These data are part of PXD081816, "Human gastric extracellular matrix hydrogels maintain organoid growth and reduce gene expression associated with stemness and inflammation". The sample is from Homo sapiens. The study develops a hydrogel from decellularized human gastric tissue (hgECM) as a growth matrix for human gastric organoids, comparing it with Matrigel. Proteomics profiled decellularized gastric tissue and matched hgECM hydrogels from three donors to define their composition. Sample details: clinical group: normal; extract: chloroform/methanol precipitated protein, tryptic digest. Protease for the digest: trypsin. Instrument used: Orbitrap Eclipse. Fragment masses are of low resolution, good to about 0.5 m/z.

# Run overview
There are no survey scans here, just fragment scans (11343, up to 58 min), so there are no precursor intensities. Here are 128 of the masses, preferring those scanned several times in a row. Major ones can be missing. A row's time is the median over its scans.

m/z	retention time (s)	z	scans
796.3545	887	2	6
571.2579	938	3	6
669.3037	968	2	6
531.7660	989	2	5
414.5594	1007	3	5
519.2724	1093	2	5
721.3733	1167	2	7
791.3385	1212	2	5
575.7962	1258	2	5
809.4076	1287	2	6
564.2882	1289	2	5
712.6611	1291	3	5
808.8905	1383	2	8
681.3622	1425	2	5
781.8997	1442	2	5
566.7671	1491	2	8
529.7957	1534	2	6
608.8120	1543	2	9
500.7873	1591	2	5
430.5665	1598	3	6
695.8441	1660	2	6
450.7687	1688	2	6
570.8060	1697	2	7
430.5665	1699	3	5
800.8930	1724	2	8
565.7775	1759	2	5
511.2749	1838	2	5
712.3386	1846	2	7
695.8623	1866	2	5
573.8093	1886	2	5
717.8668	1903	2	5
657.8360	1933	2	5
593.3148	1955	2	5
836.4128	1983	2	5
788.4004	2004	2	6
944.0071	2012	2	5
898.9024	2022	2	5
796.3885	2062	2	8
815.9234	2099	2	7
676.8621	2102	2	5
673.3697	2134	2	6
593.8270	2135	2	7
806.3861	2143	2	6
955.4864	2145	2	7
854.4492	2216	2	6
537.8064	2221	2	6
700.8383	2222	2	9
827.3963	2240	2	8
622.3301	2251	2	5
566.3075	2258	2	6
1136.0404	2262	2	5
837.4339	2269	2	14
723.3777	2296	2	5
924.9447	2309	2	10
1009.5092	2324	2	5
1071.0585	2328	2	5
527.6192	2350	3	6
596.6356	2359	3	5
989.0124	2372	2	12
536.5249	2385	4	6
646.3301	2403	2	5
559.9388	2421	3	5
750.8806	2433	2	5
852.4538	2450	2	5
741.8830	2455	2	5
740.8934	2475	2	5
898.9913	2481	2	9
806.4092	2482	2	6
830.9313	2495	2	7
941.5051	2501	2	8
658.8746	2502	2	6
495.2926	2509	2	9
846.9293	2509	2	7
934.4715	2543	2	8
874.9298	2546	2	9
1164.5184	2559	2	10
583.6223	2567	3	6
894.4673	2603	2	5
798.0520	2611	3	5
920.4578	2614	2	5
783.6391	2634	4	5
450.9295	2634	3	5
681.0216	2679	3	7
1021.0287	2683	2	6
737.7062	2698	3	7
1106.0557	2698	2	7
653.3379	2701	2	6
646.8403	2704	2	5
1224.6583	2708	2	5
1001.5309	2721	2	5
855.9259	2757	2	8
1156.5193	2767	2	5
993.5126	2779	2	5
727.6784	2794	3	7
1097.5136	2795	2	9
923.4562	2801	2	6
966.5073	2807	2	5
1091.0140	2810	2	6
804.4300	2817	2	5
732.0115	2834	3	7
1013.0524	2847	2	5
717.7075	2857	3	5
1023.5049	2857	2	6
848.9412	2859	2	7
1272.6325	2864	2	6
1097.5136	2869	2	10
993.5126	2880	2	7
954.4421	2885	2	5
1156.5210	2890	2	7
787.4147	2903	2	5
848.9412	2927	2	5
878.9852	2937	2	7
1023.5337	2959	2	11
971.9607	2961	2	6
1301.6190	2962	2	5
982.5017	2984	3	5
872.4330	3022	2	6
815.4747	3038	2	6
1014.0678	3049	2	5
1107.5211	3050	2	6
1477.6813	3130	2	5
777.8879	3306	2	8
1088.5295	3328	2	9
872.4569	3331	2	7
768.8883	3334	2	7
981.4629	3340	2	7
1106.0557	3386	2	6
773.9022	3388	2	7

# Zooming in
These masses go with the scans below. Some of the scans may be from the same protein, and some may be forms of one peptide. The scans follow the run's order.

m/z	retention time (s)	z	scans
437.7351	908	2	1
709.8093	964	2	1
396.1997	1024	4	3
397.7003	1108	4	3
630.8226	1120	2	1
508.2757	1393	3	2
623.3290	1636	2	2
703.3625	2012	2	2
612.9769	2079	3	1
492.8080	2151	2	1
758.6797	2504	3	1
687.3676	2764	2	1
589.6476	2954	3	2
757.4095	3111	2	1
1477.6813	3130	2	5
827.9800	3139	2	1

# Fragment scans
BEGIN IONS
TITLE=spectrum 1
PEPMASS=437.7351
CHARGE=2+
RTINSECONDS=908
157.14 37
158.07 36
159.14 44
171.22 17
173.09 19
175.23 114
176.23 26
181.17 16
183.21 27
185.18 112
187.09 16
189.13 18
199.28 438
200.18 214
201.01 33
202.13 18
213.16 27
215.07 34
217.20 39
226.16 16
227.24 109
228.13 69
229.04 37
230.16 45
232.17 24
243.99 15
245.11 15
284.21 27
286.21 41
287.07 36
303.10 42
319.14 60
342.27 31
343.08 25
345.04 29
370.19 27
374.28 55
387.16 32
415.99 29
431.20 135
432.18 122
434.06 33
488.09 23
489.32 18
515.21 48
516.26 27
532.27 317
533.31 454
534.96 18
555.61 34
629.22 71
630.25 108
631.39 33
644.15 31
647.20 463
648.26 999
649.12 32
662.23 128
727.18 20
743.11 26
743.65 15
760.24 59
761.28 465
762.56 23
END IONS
Explained peaks: y(1) +R at 175.23, y(2) +Q at 303.10, y(4) +TE at 533.31, y(5) +D at 648.26, y(6) +L at 761.28, b(2) +LL at 227.24, b(3) +D at 342.27, y(1)-H2O at 157.14, y(2)-NH3 at 286.21, y(4)-H2O at 515.21, y(5)-H2O at 630.25, a(2) at 199.28, y(5)-H2O isotope at 631.39, y(5) isotope at 649.12
Likeliest peptide: LLDTEQR
Conf.: very high
From: Cilia- and flagella-associated protein 61 (CFAP61, Q8NHU2)

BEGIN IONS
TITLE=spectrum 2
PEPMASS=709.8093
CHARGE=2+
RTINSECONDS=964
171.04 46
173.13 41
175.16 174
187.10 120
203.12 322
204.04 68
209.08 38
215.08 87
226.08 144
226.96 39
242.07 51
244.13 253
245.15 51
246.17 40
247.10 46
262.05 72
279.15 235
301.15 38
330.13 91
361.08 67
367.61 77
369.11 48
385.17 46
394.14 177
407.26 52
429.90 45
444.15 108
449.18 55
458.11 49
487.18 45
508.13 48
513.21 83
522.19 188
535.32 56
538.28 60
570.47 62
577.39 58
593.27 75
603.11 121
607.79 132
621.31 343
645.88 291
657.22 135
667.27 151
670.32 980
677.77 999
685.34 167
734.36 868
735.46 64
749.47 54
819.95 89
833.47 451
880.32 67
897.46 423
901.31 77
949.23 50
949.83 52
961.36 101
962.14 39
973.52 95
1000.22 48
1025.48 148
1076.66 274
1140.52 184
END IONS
Explained peaks: y(1) +R at 175.16, y(4) +M(ox)VS at 508.13, y(6) +PE at 734.36, y(6)^2 at 367.61, y(7) +Y at 897.46, y(7)^2 at 449.18, y(8) +K at 1025.48, y(8)^2 at 513.21, y(9) +D at 1140.52, b(2) +M(ox)M at 279.15, b(3) +D at 394.14, b(4) +K at 522.19, b(5) +Y at 685.34, y(2)-H2O at 244.13, y(7)-NH3 at 880.32, b(5)-H2O at 667.27, y(6) isotope at 735.46
Likeliest peptide: M(ox)MDKYPEM(ox)VSR
Conf.: low
Other possibilities: MM(ox)DKYPEM(ox)VSR, low
From: Mast cell carboxypeptidase A (CPA3, P15088)

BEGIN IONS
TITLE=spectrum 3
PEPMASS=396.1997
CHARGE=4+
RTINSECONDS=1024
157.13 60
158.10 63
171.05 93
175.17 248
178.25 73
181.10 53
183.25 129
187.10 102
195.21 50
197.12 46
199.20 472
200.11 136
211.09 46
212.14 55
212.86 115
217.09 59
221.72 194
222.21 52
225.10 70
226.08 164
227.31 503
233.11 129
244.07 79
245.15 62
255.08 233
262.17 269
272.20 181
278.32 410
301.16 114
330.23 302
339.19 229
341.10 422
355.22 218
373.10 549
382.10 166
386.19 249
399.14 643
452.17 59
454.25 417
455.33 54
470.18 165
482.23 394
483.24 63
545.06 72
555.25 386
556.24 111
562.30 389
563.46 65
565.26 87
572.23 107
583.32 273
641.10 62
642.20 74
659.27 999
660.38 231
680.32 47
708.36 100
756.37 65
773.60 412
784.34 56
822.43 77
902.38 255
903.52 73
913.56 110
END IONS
Explained peaks: y(1) +R at 175.17, y(2) +S at 262.17, y(3) +H at 399.14, y(4) +Y at 562.30, y(5) +P at 659.27, y(5)^2 at 330.23, y(7) +EN at 902.38, b(2) +TD at 217.09, b(3) +R at 373.10, b(3)^2 at 187.10, b(5) +PL at 583.32, b(6) +P at 680.32, b(6)^2 at 341.10, y(1)-H2O at 157.13, y(1)-NH3 at 158.10, y(2)-H2O at 244.07, y(3)-NH3 at 382.10, y(6)-NH3 at 756.37, b(3)-H2O at 355.22, b(5)-H2O at 565.26, b(4) or b(12)^3 at 470.18, y(4) isotope at 563.46, y(5) isotope at 660.38, y(7) isotope at 903.52
Likeliest peptide: TDRPLPENPYHSR
Conf.: high
Other possibilities: QWTQQHLDAADLR, very low
From: NADH dehydrogenase [ubiquinone] 1 alpha subcomplex subunit 8 (NDUFA8, P51970)

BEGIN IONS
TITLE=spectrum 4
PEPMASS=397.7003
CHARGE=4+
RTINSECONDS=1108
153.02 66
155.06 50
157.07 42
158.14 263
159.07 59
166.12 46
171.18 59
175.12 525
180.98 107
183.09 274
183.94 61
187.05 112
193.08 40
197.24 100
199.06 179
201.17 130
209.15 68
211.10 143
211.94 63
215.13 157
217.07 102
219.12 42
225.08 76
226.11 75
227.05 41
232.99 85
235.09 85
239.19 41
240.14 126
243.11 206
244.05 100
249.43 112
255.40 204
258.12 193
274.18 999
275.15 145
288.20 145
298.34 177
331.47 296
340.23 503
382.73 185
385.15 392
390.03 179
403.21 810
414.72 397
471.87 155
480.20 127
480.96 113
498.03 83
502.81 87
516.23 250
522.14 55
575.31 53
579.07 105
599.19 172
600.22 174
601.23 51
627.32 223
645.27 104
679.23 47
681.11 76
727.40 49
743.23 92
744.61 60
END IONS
Explained peaks: y(1) +R at 175.12, y(2) +V at 274.18, y(3) +E at 403.21, y(4) +L at 516.23, y(5) +E at 645.27, b(2) +NK at 243.11, b(4)^2 +HE at 255.40, b(6) +SM(ox) at 743.23, y(1)-H2O at 157.07, y(5)-H2O at 627.32, b(2)-H2O at 225.08, a(2) at 215.13
Likeliest peptide: NKHESM(ox)ISELEVR
Conf.: very high
From: Myosin-11 (MYH11, P35749)

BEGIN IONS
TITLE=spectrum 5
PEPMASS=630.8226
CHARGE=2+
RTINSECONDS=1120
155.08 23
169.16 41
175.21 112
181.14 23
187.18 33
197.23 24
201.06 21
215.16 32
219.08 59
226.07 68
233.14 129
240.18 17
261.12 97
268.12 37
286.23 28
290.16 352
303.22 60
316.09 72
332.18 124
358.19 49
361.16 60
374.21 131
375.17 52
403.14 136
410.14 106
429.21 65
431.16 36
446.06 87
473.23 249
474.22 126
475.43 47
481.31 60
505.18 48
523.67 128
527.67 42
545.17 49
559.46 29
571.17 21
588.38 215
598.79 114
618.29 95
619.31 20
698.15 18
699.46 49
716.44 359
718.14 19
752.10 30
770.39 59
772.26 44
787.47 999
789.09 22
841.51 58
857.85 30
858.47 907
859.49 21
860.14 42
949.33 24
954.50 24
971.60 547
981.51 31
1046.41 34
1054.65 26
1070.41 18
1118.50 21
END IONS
Explained peaks: y(1) +R at 175.21, y(6) at 716.44, y(7) +A at 787.47, y(8) +A at 858.47, b(3) +(ac)-M(ox)RG at 403.14, b(4) +A at 474.22, b(5) +A at 545.17, b(7) +RA at 772.26, y(2)-NH3 at 215.16, y(6)-NH3 at 699.46, y(7)-NH3 at 770.39, y(8)-NH3 at 841.51, y(10)-NH3 at 1054.65, y(8) isotope at 859.49
Likeliest peptide: (ac)-M(ox)RGAARAAWGR
Conf.: very high
From: Meteorin-like protein (METRNL, Q641Q3)

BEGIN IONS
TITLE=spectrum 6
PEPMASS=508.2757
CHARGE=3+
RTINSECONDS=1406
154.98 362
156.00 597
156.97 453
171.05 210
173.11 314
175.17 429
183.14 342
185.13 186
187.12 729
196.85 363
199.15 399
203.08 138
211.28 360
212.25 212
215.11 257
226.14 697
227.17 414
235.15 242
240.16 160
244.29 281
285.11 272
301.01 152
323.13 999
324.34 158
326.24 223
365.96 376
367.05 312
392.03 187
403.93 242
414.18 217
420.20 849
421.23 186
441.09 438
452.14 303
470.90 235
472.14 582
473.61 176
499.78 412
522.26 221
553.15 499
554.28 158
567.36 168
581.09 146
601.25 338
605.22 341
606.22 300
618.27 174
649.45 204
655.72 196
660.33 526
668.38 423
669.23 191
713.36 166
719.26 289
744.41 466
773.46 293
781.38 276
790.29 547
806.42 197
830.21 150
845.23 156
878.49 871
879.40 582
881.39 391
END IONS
Explained peaks: y(1) +R at 175.17, y(5) at 668.38, y(6) +L at 781.38, y(7) +P at 878.49, y(10)^2 +PPQ at 601.25, y(11)^2 +P at 649.45, y(13)^2 +GA at 713.36, b(2) +PG at 154.98, b(3) +A at 226.14, b(5) +PP at 420.20, b(4) or b(7)^2 at 323.13, b(5) isotope at 421.23, y(5) isotope at 669.23, y(7) isotope at 879.40
Likeliest peptide: PGAPPPQPLDLQHR
Conf.: high
From: Basement membrane-specific heparan sulfate proteoglycan core protein (HSPG2, P98160)

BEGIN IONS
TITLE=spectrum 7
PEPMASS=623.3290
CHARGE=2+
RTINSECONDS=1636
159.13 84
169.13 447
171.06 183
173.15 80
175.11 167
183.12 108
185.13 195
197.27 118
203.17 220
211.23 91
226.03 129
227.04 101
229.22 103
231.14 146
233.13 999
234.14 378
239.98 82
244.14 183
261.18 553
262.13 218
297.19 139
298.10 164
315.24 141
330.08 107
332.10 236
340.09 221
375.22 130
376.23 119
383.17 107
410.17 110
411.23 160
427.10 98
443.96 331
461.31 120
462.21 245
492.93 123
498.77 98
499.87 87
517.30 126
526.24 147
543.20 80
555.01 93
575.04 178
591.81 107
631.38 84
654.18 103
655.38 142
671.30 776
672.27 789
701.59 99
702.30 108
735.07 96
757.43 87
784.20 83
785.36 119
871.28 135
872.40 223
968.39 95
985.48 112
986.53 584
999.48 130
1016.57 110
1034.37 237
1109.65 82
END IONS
Explained peaks: y(3) +ANK at 332.10, y(4) +E at 461.31, y(6) +PI at 671.30, y(7) +L at 784.20, y(8) +S at 871.28, b(3) +M(ox)IN at 375.22, b(4) +S at 462.21, b(5) +L at 575.04, b(6) +P at 672.27, b(7) +I at 785.36, a(2) at 233.13, y(2) or b(2) at 261.18, b(6)-H2O or y(6)-NH3 at 654.18, b(9)-NH3 or y(9)-NH3 at 968.39, y(9) or b(9) at 985.48
Likeliest peptide: M(ox)INSLPIEANK
Conf.: very high
From: Collagen alpha-5(VI) chain (COL6A5, A8TX70)

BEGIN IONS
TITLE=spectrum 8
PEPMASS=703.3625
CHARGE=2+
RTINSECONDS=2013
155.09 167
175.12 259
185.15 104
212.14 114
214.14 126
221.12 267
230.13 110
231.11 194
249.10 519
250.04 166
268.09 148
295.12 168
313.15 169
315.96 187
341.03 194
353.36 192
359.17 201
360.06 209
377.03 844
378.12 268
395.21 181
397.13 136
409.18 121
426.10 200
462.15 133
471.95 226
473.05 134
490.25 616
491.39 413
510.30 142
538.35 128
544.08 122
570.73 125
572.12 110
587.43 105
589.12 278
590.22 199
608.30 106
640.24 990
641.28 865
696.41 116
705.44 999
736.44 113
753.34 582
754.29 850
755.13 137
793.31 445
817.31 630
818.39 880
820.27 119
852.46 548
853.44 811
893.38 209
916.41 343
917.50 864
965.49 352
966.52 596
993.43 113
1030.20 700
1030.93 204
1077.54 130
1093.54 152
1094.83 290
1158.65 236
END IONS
Explained peaks: y(1) +R at 175.12, y(3) +SP at 359.17, y(7) at 817.31, y(7)^2 at 409.18, b(3) +M(ox)VI at 360.06, b(5) +QT at 589.12, y(3)-H2O at 341.03, b(5)-NH3 at 572.12, b(8)-H2O at 916.41
Likeliest peptide: M(ox)VIQTPM(ox)TLSPR
Conf.: high
From: Protein FAM186A (FAM186A, A6NE01)

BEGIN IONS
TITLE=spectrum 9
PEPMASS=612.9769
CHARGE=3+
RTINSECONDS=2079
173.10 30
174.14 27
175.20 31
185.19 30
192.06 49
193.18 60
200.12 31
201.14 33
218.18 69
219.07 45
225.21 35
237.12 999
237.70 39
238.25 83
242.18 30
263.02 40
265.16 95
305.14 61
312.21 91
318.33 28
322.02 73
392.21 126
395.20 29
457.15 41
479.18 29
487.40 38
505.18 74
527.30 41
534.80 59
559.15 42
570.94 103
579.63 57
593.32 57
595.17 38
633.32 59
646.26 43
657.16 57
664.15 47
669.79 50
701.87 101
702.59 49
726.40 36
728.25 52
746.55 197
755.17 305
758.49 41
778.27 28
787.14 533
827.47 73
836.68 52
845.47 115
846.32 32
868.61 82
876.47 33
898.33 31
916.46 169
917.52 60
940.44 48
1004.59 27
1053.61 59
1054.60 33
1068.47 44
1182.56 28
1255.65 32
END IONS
Explained peaks: y(1) +R at 175.20, y(2) +M(ox) at 322.02, y(6)^2 at 392.21, y(10)^2 at 593.32, b(2) +SL at 201.14, b(6) at 595.17, b(14)^2 at 701.87, b(15)^2 +L at 758.49, y(2)-NH3 at 305.14, b(3)-H2O at 312.21, a(2) at 173.10
Likeliest peptide: SLEPPAGLTTSNFSLM(ox)R
Conf.: high
Other possibilities: TYGLM(ox)DSHAVLQISSAK, very low
From: Mitochondrial nucleoid-associated protein 1 (MTNAP1, Q9BSJ5)

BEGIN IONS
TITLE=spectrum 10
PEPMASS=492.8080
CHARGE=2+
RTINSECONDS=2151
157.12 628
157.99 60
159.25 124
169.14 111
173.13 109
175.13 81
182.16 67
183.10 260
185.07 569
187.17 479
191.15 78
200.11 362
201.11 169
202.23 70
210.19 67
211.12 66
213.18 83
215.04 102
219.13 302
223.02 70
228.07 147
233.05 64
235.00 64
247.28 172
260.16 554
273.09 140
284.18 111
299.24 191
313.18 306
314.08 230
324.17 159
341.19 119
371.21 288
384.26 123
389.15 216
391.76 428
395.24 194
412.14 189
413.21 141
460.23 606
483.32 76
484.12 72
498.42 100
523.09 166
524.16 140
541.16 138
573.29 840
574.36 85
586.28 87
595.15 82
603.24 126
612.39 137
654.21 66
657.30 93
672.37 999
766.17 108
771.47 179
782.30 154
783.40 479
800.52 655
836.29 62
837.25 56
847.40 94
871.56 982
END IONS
Explained peaks: y(5) at 573.29, y(6) +V at 672.37, y(7) +K at 800.52, y(8) +A at 871.56, b(2) +IA at 185.07, b(3) +K at 313.18, b(4) +V at 412.14, b(5) +E at 541.16, y(6)-H2O at 654.21, b(4)-NH3 at 395.24, a(2) at 157.12, a(4) at 384.26, y(5) isotope at 574.36
Likeliest peptide: IAKVETVPK
Conf.: very high
From: DNA polymerase epsilon catalytic subunit A (POLE, Q07864)

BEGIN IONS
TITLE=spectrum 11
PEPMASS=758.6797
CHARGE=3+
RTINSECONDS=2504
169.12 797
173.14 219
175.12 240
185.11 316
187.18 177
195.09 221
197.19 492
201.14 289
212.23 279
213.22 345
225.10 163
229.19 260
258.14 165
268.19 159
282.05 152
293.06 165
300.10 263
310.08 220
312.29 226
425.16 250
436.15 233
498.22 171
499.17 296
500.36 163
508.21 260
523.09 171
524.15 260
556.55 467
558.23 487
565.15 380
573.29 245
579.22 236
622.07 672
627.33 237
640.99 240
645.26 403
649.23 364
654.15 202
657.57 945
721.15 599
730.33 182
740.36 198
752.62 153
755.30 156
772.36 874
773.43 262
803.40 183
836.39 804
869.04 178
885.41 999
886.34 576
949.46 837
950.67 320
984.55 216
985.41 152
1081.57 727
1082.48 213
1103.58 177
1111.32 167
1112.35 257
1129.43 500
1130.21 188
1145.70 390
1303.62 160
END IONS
Explained peaks: y(1) +R at 175.12, y(3) +NM(ox) at 436.15, y(5) +VW at 721.15, y(6) +D at 836.39, y(7) +L at 949.46, y(9) +PV at 1145.70, y(9)^2 at 573.29, y(12)^2 +DKD at 752.62, b(2) +NP at 212.23, b(9)^2 at 508.21, b(10) +D at 1129.43, b(10)^2 at 565.15, b(2)-NH3 at 195.09, b(3)-NH3 at 310.08, y(13)^3 or b(10)-H2O^2 at 556.55
Likeliest peptide: NPDSHGYDKDPVLDVWNM(ox)R
Conf.: very high
From: NADH dehydrogenase [ubiquinone] 1 beta subcomplex subunit 11, mitochondrial (NDUFB11, Q9NX14)

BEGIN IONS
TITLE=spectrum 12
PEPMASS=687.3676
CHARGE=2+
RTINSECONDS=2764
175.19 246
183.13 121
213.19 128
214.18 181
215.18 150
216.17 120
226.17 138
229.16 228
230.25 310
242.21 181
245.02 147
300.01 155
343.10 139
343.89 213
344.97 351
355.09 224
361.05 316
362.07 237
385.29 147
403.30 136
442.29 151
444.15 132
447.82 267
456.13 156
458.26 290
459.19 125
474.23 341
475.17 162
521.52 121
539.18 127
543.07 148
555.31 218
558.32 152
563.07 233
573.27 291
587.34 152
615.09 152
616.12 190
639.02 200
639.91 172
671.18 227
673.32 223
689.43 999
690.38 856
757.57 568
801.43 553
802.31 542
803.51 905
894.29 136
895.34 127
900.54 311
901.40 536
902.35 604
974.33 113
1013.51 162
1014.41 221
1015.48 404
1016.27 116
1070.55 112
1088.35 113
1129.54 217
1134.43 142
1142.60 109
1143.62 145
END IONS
Explained peaks: y(1) +R at 175.19, y(7) at 801.43, y(8) +T at 902.35, y(10) +IQ at 1143.62, b(9) at 1015.48, y(9)-NH3 at 1013.51, b(2)-H2O at 213.19, a(4) at 444.15, b(5)-H2O or y(5)-H2O at 555.31, b(5) or y(5) at 573.27
Likeliest peptide: MVIQTPMTLSPR
Conf.: high
From: Protein FAM186A (FAM186A, A6NE01)

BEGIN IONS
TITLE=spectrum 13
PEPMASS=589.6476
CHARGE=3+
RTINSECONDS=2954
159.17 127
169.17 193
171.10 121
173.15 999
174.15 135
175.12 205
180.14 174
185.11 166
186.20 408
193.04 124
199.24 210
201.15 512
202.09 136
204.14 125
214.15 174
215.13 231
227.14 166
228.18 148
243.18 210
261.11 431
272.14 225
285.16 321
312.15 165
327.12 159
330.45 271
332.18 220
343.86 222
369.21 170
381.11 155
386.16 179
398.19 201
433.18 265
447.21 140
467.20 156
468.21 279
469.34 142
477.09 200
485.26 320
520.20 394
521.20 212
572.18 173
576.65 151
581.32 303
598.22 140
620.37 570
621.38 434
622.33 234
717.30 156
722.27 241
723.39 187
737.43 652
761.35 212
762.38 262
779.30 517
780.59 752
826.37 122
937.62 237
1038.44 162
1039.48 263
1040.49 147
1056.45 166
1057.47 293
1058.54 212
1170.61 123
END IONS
Explained peaks: y(2) +GK at 204.14, y(3) +G at 261.11, y(4) +A at 332.18, y(5) +T at 433.18, y(6) +S at 520.20, y(8) +TT at 722.27, y(9) +G at 779.30, y(12) +GGY at 1056.45, b(2) +SL at 201.15, b(3) +A at 272.14, b(4) +N at 386.16, b(5) +V at 485.26, b(6) +I at 598.22, y(9)-H2O at 761.35, y(12)-H2O at 1038.44, b(5)-H2O at 467.20, b(5)-NH3 at 468.21, b(6)-NH3 at 581.32, a(2) at 173.15, y(3)-H2O or b(5)^2 at 243.18
Likeliest peptide: SLANVILGGYGTTSTAGGK
Conf.: high
Other possibilities: GDAHPLHHDTAILLTR, very low
From: NAD(P) transhydrogenase, mitochondrial (NNT, Q13423)

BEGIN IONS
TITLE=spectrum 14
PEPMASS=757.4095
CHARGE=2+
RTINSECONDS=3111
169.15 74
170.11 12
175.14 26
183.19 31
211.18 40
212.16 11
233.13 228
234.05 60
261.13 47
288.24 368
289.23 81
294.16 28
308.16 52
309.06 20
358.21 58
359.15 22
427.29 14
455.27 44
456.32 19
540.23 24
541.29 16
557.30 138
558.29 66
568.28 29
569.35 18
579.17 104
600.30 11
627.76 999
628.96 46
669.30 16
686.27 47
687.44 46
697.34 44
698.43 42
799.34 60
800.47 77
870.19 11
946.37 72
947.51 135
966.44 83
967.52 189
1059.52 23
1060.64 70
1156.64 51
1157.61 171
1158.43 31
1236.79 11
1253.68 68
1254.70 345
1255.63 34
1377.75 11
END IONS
Explained peaks: y(7) at 799.34, y(8) +M(ox) at 946.37, y(11) +LGH at 1253.68, b(2) +M(ox)L at 261.13, b(5) +LGH at 568.28, b(6)^2 +M(ox) at 358.21, b(11) at 1254.70, b(6)-H2O at 697.34, a(2) at 233.13, a(5) at 540.23, y(11)^2 or b(11)^2 at 627.76, b(11) isotope at 1255.63
Likeliest peptide: M(ox)LLGHM(ox)PTVELLK
Conf.: high
From: PCI domain-containing protein 2 (PCID2, Q5JVF3)

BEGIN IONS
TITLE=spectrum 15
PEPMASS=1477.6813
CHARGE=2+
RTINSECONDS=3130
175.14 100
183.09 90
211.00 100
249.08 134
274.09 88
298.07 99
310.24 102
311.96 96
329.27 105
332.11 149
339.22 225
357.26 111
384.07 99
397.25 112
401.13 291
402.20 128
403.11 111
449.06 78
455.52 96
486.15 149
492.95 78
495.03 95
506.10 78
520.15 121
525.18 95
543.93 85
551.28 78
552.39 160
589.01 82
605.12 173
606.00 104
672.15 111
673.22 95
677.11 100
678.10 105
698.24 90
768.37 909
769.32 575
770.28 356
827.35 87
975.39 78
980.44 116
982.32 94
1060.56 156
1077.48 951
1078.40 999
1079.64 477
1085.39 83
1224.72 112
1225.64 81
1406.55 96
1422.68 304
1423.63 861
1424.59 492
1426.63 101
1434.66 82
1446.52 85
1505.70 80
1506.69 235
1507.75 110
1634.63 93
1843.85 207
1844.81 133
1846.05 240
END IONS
Explained peaks: y(1) +R at 175.14, y(3) +PE at 401.13, y(6) +YGF at 768.37, y(8) +PD at 980.44, y(9) +P at 1077.48, y(10) +F at 1224.72, y(12) +PT at 1422.68, y(18)^2 at 1060.56, b(4) at 449.06, b(5) +A at 520.15, y(3)-NH3 at 384.07, a(2) at 249.08, y(6) isotope at 769.32, y(10) isotope at 1225.64
Likeliest peptide: YLGDASVEPDPLQM(ox)PTFPPDYGFPER
Conf.: high
From: NADH dehydrogenase [ubiquinone] 1 beta subcomplex subunit 7 (NDUFB7, P17568)

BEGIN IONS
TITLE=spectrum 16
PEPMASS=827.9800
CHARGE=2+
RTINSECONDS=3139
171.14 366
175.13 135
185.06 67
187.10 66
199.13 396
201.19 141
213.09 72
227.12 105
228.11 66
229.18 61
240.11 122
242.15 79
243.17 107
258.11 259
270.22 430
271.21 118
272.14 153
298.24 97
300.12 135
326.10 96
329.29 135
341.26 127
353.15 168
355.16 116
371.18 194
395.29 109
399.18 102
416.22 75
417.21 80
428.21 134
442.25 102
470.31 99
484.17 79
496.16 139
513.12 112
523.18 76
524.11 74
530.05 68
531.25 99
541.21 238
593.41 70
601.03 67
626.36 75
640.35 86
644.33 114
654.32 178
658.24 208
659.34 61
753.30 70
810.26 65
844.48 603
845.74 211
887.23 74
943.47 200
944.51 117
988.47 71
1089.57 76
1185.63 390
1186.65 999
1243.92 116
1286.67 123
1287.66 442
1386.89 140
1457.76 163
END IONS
Explained peaks: y(1) +R at 175.13, y(4) +GWL at 531.25, y(5) +L at 644.33, y(10) at 1185.63, y(10)^2 at 593.41, y(11) +T at 1286.67, b(2) +VV at 199.13, b(3) +A at 270.22, b(5) +VT at 470.31, y(5)-H2O at 626.36, a(2) at 171.14, a(3) at 242.15, a(4) at 341.26, a(5) at 442.25
Likeliest peptide: VVAVTPTTLELGWLR
Conf.: high

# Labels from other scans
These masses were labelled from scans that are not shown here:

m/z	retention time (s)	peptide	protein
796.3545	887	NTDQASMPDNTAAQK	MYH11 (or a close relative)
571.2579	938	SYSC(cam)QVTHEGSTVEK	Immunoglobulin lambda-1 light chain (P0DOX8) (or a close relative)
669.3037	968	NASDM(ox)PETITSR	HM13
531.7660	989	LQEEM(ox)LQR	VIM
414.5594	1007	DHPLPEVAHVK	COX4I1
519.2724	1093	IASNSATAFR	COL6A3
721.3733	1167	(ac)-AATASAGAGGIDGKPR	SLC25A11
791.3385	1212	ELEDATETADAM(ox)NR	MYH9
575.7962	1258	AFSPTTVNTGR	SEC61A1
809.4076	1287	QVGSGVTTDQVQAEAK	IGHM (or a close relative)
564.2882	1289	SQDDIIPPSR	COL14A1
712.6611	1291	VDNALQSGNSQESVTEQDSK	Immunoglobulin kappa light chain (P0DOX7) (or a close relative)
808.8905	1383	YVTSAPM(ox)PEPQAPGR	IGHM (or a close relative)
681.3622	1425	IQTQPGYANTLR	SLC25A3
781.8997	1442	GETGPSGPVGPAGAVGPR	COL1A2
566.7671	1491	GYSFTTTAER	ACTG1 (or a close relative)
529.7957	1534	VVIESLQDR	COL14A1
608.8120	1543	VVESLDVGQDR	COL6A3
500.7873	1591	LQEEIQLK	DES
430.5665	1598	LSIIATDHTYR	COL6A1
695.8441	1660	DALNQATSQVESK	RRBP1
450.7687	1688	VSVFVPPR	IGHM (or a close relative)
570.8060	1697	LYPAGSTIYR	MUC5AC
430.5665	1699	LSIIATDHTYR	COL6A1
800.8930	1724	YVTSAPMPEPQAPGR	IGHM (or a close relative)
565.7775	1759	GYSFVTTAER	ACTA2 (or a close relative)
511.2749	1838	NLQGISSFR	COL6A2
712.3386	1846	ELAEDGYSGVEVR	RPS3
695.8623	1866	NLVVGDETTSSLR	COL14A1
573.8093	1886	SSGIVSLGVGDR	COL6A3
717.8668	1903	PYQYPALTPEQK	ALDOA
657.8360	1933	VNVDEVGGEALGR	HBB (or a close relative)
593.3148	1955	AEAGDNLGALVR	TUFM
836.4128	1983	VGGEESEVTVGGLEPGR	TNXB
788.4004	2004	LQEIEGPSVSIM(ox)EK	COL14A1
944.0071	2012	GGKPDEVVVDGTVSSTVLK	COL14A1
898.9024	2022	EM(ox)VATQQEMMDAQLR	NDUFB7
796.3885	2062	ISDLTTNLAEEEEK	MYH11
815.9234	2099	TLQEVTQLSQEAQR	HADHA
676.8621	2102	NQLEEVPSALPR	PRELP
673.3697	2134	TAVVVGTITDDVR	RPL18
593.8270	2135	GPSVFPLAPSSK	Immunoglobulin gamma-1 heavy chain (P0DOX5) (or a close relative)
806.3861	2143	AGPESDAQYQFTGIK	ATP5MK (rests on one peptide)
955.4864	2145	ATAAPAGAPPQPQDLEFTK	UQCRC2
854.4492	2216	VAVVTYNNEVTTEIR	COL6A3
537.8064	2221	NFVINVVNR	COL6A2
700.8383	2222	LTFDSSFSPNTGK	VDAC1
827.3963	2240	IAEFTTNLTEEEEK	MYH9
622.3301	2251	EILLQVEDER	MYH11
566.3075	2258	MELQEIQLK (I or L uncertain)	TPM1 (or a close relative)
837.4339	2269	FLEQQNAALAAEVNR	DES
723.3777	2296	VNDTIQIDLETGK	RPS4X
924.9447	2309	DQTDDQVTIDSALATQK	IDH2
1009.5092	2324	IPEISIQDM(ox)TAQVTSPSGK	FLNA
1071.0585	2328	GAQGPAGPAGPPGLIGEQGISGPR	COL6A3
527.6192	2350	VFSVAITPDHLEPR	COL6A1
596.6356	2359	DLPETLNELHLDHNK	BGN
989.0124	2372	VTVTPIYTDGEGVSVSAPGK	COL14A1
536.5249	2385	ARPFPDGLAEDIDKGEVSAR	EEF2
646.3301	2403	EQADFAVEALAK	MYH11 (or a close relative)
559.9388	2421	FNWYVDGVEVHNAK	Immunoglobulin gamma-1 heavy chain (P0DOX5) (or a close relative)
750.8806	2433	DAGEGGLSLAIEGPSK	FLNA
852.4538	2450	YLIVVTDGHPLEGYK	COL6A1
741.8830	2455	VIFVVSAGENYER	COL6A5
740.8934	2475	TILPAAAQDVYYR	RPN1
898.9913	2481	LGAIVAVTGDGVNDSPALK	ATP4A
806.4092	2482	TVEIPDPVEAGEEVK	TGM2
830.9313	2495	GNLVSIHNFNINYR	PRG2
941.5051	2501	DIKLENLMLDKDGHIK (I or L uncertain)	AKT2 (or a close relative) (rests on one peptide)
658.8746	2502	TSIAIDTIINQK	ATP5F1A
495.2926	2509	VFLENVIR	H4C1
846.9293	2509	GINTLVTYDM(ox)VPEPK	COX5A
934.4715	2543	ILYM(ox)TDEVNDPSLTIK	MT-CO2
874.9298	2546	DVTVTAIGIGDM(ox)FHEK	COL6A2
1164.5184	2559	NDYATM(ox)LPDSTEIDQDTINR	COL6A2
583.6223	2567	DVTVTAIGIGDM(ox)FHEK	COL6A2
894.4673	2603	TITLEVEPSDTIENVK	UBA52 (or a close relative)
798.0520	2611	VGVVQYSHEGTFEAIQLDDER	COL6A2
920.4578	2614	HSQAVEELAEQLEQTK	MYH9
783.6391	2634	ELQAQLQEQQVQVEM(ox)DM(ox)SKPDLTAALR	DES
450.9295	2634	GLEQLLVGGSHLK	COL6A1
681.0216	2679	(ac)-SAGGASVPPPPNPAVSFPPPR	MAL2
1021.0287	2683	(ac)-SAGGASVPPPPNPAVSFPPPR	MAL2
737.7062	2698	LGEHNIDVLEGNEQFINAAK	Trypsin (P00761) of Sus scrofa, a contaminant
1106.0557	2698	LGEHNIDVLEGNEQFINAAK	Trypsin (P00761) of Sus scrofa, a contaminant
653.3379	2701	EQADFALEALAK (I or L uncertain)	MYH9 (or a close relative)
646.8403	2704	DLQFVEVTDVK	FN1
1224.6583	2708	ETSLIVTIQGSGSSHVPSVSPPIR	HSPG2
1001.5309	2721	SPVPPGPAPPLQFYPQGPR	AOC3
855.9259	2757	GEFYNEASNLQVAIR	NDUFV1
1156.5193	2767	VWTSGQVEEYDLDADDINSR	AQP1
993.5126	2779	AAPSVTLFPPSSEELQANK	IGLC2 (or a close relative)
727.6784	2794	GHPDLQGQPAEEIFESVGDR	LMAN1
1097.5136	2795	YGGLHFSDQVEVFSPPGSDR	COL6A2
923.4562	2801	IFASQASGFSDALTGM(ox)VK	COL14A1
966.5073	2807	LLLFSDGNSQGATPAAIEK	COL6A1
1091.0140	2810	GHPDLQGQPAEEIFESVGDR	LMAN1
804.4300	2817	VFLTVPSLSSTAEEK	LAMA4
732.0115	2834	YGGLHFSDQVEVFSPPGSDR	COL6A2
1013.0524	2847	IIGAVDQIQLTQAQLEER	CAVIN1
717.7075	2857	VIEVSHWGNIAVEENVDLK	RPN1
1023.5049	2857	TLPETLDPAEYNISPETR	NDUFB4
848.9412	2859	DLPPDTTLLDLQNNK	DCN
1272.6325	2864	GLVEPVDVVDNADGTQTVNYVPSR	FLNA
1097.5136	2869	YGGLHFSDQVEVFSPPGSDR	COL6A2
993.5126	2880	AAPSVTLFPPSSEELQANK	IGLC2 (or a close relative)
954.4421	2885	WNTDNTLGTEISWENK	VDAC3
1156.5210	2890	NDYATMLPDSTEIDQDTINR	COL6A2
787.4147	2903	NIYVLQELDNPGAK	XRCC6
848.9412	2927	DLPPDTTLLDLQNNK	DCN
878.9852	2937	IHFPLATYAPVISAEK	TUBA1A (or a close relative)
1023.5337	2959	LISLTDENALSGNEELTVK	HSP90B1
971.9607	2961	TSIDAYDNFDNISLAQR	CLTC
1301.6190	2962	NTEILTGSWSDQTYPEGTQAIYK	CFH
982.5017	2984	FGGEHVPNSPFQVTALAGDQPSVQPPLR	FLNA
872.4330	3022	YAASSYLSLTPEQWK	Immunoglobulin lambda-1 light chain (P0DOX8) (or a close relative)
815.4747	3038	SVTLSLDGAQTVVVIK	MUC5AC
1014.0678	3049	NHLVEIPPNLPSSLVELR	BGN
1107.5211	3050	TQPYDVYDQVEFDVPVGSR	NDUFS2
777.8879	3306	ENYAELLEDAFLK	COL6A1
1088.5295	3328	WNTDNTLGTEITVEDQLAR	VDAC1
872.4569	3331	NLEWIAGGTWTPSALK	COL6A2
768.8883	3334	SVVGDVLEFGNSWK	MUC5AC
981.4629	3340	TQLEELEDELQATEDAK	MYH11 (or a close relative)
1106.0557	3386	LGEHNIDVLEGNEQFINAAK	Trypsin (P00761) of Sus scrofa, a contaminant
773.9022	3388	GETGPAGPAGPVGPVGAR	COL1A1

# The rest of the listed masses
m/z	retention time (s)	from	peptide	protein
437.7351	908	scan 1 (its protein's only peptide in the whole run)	LLDTEQR	CFAP61 (rests on one peptide)
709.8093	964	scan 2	M(ox)MDKYPEM(ox)VSR (site uncertain)	CPA3
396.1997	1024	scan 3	TDRPLPENPYHSR	NDUFA8
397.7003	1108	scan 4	NKHESM(ox)ISELEVR	MYH11
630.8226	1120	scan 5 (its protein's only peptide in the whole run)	(ac)-M(ox)RGAARAAWGR	METRNL (rests on one peptide)
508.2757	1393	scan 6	PGAPPPQPLDLQHR	HSPG2
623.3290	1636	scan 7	M(ox)INSLPIEANK	COL6A5
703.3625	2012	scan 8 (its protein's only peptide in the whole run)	M(ox)VIQTPM(ox)TLSPR	FAM186A (rests on one peptide)
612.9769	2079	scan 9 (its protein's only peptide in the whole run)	SLEPPAGLTTSNFSLM(ox)R	MTNAP1 (rests on one peptide)
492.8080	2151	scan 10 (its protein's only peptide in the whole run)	IAKVETVPK	POLE (rests on one peptide)
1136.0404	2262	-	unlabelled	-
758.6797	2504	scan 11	NPDSHGYDKDPVLDVWNM(ox)R	NDUFB11
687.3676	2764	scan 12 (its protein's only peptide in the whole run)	MVIQTPMTLSPR	FAM186A (rests on one peptide)
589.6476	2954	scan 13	SLANVILGGYGTTSTAGGK	NNT
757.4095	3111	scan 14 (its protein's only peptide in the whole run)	M(ox)LLGHM(ox)PTVELLK	PCID2 (rests on one peptide)
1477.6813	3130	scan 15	YLGDASVEPDPLQM(ox)PTFPPDYGFPER	NDUFB7
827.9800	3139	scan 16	VVAVTPTTLELGWLR	-